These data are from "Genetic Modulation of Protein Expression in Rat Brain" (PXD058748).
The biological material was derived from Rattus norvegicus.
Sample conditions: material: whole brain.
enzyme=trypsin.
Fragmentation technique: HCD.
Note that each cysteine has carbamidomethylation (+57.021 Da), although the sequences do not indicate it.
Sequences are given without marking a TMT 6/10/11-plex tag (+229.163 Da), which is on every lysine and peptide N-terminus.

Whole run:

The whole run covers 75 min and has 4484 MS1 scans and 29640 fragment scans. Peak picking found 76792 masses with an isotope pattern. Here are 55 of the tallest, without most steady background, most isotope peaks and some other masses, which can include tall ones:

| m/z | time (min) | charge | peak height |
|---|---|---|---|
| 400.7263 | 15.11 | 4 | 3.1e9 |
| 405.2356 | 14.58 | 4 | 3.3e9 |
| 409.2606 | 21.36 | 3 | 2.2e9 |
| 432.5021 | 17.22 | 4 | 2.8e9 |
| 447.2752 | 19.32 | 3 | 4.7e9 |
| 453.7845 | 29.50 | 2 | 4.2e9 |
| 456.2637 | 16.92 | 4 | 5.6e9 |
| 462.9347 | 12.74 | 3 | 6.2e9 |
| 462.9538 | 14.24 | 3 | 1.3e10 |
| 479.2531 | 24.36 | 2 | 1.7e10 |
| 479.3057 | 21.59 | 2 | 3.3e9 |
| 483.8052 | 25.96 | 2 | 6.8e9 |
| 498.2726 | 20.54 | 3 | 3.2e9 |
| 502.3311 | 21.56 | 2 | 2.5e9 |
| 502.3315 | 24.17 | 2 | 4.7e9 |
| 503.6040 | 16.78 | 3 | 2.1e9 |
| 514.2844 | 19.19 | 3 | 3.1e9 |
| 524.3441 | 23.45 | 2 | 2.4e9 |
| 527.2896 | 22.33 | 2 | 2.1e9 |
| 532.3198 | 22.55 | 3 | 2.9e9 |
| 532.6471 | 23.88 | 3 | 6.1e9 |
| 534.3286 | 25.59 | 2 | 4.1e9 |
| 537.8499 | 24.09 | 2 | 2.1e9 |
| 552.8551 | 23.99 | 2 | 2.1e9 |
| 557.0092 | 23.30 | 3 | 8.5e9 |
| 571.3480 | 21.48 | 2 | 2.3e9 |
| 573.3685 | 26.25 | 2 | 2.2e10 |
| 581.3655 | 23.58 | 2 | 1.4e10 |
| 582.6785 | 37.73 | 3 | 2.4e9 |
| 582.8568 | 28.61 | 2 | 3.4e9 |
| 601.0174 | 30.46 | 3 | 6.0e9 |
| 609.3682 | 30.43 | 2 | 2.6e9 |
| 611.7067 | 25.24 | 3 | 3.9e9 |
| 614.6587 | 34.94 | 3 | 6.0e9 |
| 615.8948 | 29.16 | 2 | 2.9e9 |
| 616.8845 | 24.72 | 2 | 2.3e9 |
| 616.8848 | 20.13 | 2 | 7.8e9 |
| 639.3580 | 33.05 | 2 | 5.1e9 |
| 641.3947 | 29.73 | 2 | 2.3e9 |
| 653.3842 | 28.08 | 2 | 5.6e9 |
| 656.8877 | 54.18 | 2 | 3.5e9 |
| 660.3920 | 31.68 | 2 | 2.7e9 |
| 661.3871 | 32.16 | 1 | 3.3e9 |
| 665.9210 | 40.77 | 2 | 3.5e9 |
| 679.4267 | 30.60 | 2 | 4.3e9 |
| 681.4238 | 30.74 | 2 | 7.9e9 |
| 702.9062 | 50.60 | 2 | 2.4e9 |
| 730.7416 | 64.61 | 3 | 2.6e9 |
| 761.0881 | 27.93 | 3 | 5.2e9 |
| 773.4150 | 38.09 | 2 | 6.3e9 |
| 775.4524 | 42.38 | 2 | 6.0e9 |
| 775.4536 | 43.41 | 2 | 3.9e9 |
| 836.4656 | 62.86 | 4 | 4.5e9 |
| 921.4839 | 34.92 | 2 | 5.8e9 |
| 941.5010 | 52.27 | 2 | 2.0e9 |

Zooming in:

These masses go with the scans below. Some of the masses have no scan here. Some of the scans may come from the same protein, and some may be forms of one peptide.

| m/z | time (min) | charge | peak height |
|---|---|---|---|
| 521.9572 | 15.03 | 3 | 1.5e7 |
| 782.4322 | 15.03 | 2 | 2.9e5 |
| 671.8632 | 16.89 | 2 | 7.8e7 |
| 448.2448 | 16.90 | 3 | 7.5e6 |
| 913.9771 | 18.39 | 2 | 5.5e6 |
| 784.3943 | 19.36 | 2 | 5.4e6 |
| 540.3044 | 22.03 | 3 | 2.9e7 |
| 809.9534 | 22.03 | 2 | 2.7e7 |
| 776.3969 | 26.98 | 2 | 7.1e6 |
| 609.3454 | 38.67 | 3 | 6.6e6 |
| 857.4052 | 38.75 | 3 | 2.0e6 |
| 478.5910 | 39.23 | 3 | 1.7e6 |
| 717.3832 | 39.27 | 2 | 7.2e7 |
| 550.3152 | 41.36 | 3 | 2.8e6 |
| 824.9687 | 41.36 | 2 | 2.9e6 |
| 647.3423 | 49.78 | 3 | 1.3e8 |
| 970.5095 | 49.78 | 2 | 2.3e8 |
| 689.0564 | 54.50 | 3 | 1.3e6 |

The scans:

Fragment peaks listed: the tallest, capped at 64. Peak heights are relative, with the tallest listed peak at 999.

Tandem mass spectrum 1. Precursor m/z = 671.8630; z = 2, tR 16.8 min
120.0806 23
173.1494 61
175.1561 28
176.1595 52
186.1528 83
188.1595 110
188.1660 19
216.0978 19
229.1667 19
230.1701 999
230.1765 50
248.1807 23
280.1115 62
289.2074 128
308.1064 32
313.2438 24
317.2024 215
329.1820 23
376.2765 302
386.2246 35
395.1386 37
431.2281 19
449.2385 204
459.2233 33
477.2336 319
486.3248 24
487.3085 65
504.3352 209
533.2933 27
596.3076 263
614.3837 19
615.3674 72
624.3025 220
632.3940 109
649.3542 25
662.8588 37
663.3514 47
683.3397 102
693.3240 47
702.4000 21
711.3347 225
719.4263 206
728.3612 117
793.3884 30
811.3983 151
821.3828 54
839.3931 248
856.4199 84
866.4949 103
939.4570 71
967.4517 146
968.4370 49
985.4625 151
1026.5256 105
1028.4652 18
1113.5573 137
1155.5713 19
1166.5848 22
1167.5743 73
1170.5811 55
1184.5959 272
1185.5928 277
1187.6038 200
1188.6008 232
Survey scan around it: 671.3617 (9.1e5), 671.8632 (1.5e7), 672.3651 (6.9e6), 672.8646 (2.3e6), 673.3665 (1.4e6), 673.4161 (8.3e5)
Candidate sequences: {"SCFSQQK": "99%"}
Marked peaks: y1 376.2765, y2 504.3352, y3 632.3940, y4 719.4263, y5 866.4949, y6 1026.5256, b1 317.2024, b2 477.2336, b3 624.3025, b4 711.3347, b5 839.3931, b6 967.4517, y2-H2O 486.3248, y2-NH3 487.3085, y3-H2O 614.3837, y3-NH3 615.3674, y4-NH3 702.4000, b2-H2O 459.2233, b4-H2O 693.3240, b5-H2O 821.3828, a1 289.2074, a2 449.2385, a3 596.3076, a4 683.3397, a5 811.3983, a6 939.4570, precursor-H2O(2+) 662.8588, precursor-NH3(2+) 663.3514, int. SQ 216.0978, int. CF-CO 280.1115, int. CF 308.1064, int. CFS 395.1386, imm. F 120.0806, intact tag 230.1701

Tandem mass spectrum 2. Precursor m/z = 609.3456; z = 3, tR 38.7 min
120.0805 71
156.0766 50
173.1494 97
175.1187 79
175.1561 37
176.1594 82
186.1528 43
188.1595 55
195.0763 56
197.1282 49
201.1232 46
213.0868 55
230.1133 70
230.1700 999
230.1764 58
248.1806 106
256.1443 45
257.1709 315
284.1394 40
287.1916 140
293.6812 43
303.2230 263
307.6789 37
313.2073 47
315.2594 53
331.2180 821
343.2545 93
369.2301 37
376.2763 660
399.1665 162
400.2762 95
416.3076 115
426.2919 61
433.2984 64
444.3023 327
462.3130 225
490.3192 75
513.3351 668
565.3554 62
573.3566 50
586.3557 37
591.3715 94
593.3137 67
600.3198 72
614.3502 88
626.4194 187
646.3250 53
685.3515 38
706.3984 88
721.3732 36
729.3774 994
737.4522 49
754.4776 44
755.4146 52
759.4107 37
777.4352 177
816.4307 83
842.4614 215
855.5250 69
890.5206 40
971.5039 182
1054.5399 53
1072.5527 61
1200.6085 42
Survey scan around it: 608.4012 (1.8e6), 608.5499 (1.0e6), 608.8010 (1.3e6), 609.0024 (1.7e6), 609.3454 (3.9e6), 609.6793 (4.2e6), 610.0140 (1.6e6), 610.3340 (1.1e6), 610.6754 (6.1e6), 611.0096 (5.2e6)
Candidate sequences: {"TPWDIETQIHK": "99%"}
Marked peaks: y1 376.2763, y2 513.3351, y2(2+) 257.1709, y3 626.4194, y4 754.4776, y5 855.5250, b1 331.2180, b3 614.3502, b4 729.3774, b5 842.4614, b6 971.5039, b7 1072.5527, b8 1200.6085, y4-NH3 737.4522, y4-NH3(2+) 369.2301, b7-H2O 1054.5399, a1 303.2230, a2 400.2762, a3 586.3557, int. TQ 230.1133, int. PW-CO 256.1443, int. PW 284.1394, int. PWD 399.1665, intact tag 230.1700

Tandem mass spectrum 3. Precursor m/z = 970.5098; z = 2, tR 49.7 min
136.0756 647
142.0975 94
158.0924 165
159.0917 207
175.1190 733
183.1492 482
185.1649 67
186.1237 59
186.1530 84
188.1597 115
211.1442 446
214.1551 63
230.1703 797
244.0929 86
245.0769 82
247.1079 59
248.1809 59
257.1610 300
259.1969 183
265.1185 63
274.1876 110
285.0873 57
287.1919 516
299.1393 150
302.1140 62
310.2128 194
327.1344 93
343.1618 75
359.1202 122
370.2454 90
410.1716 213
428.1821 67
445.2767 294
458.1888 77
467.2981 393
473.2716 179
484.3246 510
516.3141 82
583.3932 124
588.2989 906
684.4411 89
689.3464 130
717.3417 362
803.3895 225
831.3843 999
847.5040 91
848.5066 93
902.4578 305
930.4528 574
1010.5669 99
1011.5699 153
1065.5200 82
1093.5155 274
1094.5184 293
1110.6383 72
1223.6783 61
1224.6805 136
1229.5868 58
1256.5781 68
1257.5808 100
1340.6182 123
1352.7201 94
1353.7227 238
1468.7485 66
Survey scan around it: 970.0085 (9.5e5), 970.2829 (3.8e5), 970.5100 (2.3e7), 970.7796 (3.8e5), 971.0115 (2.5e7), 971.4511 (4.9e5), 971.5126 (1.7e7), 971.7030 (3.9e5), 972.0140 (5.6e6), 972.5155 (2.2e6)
Candidate sequences: {"GWDENVYYTVPLVR": "99%"}
Marked peaks: y1 175.1190, y2 274.1876, y4 484.3246, y5 583.3932, y6 684.4411, y7 847.5040, y8 1010.5669, y10 1223.6783, y11 1352.7201, b1 287.1919, b2 473.2716, b3 588.2989, b4 717.3417, b5 831.3843, b6 930.4528, b7 1093.5155, b8 1256.5781, y1-NH3 158.0924, y2-NH3 257.1610, y3-NH3 370.2454, y4-NH3 467.2981, a1 259.1969, a2 445.2767, a4 689.3464, a5 803.3895, a6 902.4578, a7 1065.5200, int. PL-CO 183.1492, int. PL 211.1442, int. EN 244.0929, int. DE 245.0769, int. YT-H2O 247.1079, int. YT 265.1185, int. YY-CO 299.1393, int. WD 302.1140, int. VPL 310.2128, int. YY 327.1344, int. ENV 343.1618, int. DEN 359.1202, int. YYT-H2O 410.1716, int. YYT 428.1821, int. DENV 458.1888, imm. Y 136.0756, imm. W 159.0917, intact tag 230.1703, y7+i 848.5066, b7+i 1094.5184, b8+i 1257.5808

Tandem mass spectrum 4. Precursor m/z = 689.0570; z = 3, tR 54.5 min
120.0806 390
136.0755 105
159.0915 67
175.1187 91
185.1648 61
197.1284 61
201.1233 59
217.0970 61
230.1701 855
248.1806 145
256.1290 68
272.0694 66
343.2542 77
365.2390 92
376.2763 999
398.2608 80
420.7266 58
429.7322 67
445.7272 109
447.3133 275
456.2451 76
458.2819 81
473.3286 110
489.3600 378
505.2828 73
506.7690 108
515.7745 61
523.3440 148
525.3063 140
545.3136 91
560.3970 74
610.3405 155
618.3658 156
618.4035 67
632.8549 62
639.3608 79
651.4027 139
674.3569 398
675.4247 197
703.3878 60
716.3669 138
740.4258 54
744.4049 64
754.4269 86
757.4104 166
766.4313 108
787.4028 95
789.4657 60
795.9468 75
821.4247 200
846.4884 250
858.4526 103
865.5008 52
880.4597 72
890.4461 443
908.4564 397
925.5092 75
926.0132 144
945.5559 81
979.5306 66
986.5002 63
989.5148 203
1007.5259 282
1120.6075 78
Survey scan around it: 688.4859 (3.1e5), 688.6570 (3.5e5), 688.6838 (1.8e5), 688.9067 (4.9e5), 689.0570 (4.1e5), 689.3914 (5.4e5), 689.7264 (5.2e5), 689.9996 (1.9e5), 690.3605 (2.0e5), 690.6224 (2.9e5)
Candidate sequences: {"DLSEFSVIVGNGEIK": "99%"}
Marked peaks: y1 376.2763, y2 489.3600, y3 618.4035, y4 675.4247, y5 789.4657, y6 846.4884, y7 945.5559, b2 458.2819, b3 545.3136, b4 674.3569, b5 821.4247, b6 908.4564, b7 1007.5259, b8 1120.6075, b6-H2O 890.4461, b7-H2O 989.5148, a6 880.4597, a7 979.5306, int. LS 201.1233, imm. F 120.0806, intact tag 230.1701

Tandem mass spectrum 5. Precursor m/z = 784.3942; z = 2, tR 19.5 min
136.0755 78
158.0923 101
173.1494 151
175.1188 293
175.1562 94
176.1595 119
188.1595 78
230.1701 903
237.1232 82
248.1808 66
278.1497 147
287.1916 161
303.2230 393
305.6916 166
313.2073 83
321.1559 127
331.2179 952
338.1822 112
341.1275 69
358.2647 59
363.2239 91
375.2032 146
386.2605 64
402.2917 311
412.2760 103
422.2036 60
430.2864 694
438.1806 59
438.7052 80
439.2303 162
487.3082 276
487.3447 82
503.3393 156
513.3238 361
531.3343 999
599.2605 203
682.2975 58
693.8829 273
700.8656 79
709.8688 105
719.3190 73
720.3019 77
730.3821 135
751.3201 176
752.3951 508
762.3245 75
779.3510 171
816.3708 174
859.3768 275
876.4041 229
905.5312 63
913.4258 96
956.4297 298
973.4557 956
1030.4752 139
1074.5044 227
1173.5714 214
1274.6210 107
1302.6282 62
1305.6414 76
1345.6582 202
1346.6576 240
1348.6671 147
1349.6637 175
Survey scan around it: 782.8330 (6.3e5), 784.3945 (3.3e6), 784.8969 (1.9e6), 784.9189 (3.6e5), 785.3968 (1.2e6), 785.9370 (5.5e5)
Candidate sequences: {"TVTPPPM(+15.99)CTYR": "99%"}
Marked peaks: y1 175.1188, y2 338.1822, y3 439.2303, y4 599.2605, b1 331.2179, b2 430.2864, b3 531.3343, y1-NH3 158.0923, y2-NH3 321.1559, y3-NH3 422.2036, y5-CH4SO 682.2975, y6-CH4SO 779.3510, y7-CH4SO 876.4041, y8-CH4SO 973.4557, y9-CH4SO 1074.5044, y10-CH4SO 1173.5714, b2-H2O 412.2760, b3-H2O 513.3238, b7-CH4SO 905.5312, a1 303.2230, a2 402.2917, a3 503.3393, precursor-CH4SO(2+) 752.3951, imm. Y 136.0755, intact tag 230.1701

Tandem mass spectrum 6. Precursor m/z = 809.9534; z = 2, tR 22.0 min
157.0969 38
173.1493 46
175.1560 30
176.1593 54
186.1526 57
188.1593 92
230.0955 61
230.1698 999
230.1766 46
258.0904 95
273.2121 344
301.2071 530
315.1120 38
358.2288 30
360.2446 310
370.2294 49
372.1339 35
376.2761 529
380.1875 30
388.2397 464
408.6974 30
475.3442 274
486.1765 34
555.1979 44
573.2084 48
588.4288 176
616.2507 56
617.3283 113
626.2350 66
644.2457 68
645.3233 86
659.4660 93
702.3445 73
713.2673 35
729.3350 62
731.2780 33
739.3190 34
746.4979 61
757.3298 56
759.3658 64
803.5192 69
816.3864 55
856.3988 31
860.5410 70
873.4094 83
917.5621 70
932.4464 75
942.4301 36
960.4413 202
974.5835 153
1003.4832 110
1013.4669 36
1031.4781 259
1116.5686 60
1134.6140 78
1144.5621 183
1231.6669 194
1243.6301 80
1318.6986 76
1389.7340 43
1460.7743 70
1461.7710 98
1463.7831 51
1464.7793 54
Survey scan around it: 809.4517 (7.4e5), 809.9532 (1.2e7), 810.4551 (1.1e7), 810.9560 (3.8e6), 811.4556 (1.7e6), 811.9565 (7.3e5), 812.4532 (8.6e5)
Candidate sequences: {"ASPCGGGGSALVK": "99%"}
Marked peaks: y1 376.2761, y2 475.3442, y3 588.4288, y4 659.4660, y5 746.4979, y6 803.5192, y7 860.5410, y8 917.5621, y9 974.5835, y10 1134.6140, y11 1231.6669, y12 1318.6986, b1 301.2071, b2 388.2397, b4 645.3233, b5 702.3445, b6 759.3658, b7 816.3864, b8 873.4094, b9 960.4413, b10 1031.4781, b11 1144.5621, b12 1243.6301, b2-H2O 370.2294, b9-H2O 942.4301, b10-H2O 1013.4669, a1 273.2121, a2 360.2446, a4 617.3283, a9 932.4464, a10 1003.4832, a11 1116.5686, int. PC-CO 230.0955, int. PC 258.0904, int. PCG 315.1120, int. PCGG 372.1339, int. PCGGGG 486.1765, intact tag 230.1698

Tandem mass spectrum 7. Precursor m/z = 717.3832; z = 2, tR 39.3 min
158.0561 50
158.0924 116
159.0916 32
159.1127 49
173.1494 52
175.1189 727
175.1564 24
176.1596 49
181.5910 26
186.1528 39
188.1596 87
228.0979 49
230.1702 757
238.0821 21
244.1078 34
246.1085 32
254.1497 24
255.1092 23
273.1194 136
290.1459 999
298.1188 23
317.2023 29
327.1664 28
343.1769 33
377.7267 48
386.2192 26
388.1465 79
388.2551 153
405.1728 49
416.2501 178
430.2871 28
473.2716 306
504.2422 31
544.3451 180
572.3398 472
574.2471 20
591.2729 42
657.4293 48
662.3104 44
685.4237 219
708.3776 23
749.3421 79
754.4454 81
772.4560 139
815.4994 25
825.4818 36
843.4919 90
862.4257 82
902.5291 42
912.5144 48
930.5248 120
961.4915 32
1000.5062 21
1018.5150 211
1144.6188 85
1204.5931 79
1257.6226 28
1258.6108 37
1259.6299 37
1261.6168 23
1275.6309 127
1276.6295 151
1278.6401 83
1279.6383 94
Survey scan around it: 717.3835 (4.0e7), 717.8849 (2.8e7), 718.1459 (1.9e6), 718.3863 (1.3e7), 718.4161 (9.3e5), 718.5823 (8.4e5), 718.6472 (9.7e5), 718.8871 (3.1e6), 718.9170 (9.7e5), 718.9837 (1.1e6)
Candidate sequences: {"WGVISASVDDR": "99%"}
Marked peaks: y1 175.1189, y2 290.1459, y3 405.1728, y4 504.2422, y5 591.2729, y6 662.3104, y7 749.3421, y8 862.4257, y9 961.4915, y10 1018.5150, b1 416.2501, b2 473.2716, b3 572.3398, b4 685.4237, b5 772.4560, b6 843.4919, b7 930.5248, b9 1144.6188, y1-NH3 158.0924, y2-NH3 273.1194, y3-NH3 388.1465, y5-NH3 574.2471, y10-H2O 1000.5062, b5-H2O 754.4454, b6-H2O 825.4818, b7-H2O 912.5144, a1 388.2551, a3 544.3451, a4 657.4293, a6 815.4994, a7 902.5291, precursor-H2O(2+) 708.3776, int. SAS-H2O 228.0979, int. SAS 246.1085, imm. W 159.0916, intact tag 230.1702

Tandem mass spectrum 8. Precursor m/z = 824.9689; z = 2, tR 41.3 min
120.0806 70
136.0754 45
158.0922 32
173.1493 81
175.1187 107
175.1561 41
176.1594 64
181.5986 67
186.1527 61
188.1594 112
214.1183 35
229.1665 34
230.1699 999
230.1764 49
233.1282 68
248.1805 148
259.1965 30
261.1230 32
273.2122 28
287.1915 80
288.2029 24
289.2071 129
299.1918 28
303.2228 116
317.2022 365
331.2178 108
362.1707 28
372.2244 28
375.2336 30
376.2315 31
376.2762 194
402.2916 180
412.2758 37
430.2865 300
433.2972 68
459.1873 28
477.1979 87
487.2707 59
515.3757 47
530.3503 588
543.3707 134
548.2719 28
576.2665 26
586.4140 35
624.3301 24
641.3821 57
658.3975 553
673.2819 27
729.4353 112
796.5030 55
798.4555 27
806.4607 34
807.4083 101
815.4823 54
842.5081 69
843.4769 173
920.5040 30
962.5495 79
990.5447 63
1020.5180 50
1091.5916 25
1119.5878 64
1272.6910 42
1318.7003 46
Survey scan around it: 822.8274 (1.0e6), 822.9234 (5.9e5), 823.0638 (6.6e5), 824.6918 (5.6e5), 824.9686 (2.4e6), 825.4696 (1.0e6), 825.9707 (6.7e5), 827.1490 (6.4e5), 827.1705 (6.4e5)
Candidate sequences: {"SLLDANFEPGK": "99%"}
Marked peaks: y1 376.2762, y2 433.2972, y3 530.3503, y5 806.4607, y6 920.5040, b1 317.2022, b2 430.2865, b3 543.3707, b4 658.3975, b5 729.4353, b6 843.4769, b7 990.5447, b8 1119.5878, y4-H2O 641.3821, y7-H2O(2+) 487.2707, b2-H2O 412.2758, a1 289.2071, a2 402.2916, a3 515.3757, a6 815.4823, a7 962.5495, a8 1091.5916, imm. F 120.0806, intact tag 230.1699

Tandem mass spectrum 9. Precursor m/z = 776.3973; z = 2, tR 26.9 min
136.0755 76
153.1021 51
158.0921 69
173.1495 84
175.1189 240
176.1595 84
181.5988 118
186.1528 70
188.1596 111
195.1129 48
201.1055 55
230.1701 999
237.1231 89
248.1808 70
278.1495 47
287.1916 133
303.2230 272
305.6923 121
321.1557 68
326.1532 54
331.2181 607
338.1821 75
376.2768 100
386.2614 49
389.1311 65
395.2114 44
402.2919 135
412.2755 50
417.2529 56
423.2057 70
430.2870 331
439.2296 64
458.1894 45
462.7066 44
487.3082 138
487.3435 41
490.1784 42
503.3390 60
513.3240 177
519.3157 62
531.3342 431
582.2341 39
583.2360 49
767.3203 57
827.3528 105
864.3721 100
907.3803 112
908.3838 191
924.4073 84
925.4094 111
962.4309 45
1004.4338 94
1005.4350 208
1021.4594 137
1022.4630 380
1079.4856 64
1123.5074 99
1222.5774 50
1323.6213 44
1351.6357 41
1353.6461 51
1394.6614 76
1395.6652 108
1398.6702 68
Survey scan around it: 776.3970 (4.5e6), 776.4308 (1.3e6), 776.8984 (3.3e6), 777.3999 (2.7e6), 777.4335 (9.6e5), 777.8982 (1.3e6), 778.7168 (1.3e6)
Relative to scan 5, the neutral mass is about 15.99 Da lighter. Recurring here: that scan's b1, b2, b3, y1, y2 and y3.
Candidate sequences: {"TVTPPPMCTYR": "99%"}
Marked peaks: y1 175.1189, y2 338.1821, y3 439.2296, y6 827.3528, y7 924.4073, y7(2+) 462.7066, y8 1021.4594, b1 331.2181, b2 430.2870, b3 531.3342, y1-NH3 158.0921, y2-NH3 321.1557, y4-NH3 582.2341, y7-NH3 907.3803, y8-NH3 1004.4338, b2-H2O 412.2755, b3-H2O 513.3240, a1 303.2230, a2 402.2919, a3 503.3390, int. PP 195.1129, int. PPM 326.1532, int. PMC 389.1311, int. PPPM 423.2057, int. PMCT 490.1784, int. PPPMC 583.2360, imm. Y 136.0755, intact tag 230.1701

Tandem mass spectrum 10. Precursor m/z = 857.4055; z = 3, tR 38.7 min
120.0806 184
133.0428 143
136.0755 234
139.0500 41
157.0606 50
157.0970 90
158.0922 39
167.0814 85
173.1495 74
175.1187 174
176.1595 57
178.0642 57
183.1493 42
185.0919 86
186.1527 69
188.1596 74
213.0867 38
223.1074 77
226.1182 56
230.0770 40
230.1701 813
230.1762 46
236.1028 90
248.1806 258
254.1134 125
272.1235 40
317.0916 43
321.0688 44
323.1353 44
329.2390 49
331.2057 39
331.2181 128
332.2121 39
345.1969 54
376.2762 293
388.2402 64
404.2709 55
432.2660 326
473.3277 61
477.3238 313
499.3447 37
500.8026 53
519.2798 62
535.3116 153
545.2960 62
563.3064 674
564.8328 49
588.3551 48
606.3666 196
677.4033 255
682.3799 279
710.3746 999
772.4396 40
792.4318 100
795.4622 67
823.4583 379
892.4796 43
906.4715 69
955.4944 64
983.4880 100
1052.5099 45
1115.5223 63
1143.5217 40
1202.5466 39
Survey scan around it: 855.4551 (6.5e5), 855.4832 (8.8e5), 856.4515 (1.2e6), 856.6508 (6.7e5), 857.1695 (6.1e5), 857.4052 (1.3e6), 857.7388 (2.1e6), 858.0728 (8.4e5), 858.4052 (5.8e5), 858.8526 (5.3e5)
Candidate sequences: {"TTMFICCSPSSYNDAETK": "99%"}
Marked peaks: y1 376.2762, y2 477.3238, y3 606.3666, y4 677.4033, y5 792.4318, y6 906.4715, b1 331.2181, b2 432.2660, b3 563.3064, b4 710.3746, b5 823.4583, b6 983.4880, b7 1143.5217, y3-H2O 588.3551, y7-NH3 1052.5099, b3-H2O 545.2960, a2 404.2709, a3 535.3116, a4 682.3799, a5 795.4622, a6 955.4944, a7 1115.5223, int. SP-CO 157.0970, int. SP-H2O 167.0814, int. SP 185.0919, int. ND 230.0770, int. SPS-H2O 254.1134, int. SPS 272.1235, int. CC 321.0688, imm. F 120.0806, imm. C(cam) 133.0428, imm. Y 136.0755, intact tag 230.1701

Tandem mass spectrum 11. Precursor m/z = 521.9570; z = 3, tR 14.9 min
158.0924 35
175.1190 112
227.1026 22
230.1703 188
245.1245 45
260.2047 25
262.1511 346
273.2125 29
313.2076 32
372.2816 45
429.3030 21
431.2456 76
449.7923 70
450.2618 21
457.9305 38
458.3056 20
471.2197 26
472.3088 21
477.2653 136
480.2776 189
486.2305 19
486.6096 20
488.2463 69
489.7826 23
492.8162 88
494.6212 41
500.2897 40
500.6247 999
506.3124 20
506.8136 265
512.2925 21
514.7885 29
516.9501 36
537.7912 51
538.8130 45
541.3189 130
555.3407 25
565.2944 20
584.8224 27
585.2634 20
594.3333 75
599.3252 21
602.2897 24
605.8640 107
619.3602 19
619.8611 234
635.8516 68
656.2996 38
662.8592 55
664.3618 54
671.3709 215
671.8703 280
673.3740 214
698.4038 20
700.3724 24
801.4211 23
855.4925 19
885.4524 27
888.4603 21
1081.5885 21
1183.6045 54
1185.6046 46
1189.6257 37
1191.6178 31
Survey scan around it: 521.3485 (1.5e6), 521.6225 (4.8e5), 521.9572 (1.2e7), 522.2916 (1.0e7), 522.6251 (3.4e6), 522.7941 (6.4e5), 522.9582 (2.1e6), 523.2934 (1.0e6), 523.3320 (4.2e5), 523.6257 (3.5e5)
Candidate sequences: {"M(+15.99)LDKNPESR": "99%"}
Marked peaks: y1 175.1190, y2 262.1511, y4 488.2463, y5 602.2897, y6(2+) 480.2776, y7(2+) 537.7912, y8(2+) 594.3333, b5(2+) 538.8130, y1-NH3 158.0924, y2-NH3 245.1245, y4-NH3 471.2197, y5-NH3 585.2634, b3-CH4SO 541.3189, precursor-CH4SO(3+) 500.6247, intact tag 230.1703

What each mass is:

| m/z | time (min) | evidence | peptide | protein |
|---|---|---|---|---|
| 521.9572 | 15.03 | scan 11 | M(+15.99)LDKNPESR | Camkk2 |
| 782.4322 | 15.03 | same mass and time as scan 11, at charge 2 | M(+15.99)LDKNPESR | Camkk2 |
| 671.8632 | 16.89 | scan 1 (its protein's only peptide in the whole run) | SCFSQQK | Dtna (rests on one peptide) |
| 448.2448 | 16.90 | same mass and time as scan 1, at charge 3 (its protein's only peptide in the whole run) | SCFSQQK | Dtna (rests on one peptide) |
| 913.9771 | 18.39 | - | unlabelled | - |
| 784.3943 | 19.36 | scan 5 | TVTPPPM(+15.99)CTYR | Elp1 |
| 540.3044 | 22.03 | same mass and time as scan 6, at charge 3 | ASPCGGGGSALVK | Camkk2 |
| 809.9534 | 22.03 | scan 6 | ASPCGGGGSALVK | Camkk2 |
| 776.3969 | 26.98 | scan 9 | TVTPPPMCTYR | Elp1 |
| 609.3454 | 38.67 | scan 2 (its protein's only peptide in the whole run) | TPWDIETQIHK | Ppp1r18 (rests on one peptide) |
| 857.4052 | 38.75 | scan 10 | TTMFICCSPSSYNDAETK | Kif5a |
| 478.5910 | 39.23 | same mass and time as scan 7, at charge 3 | WGVISASVDDR | Gclc |
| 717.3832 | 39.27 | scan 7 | WGVISASVDDR | Gclc |
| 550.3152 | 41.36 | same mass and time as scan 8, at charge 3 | SLLDANFEPGK | Usp47 |
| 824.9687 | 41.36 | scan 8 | SLLDANFEPGK | Usp47 |
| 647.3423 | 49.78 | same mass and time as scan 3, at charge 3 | GWDENVYYTVPLVR | Nipsnap1 |
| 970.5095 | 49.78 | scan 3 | GWDENVYYTVPLVR | Nipsnap1 |
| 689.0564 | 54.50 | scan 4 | DLSEFSVIVGNGEIK | Kif5a |

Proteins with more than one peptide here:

- Scans 4 and 10: 2 peptides of Kinesin heavy chain isoform 5A (Kif5a, Q6QLM7). These scans cover residues 298-315 and 557-571 of its 1027 residues.
- Scans 6 and 11: 2 peptides of Calcium/calmodulin-dependent protein kinase kinase 2 (Camkk2, O88831). These scans cover residues 425-433 and 544-556 of its 587 residues.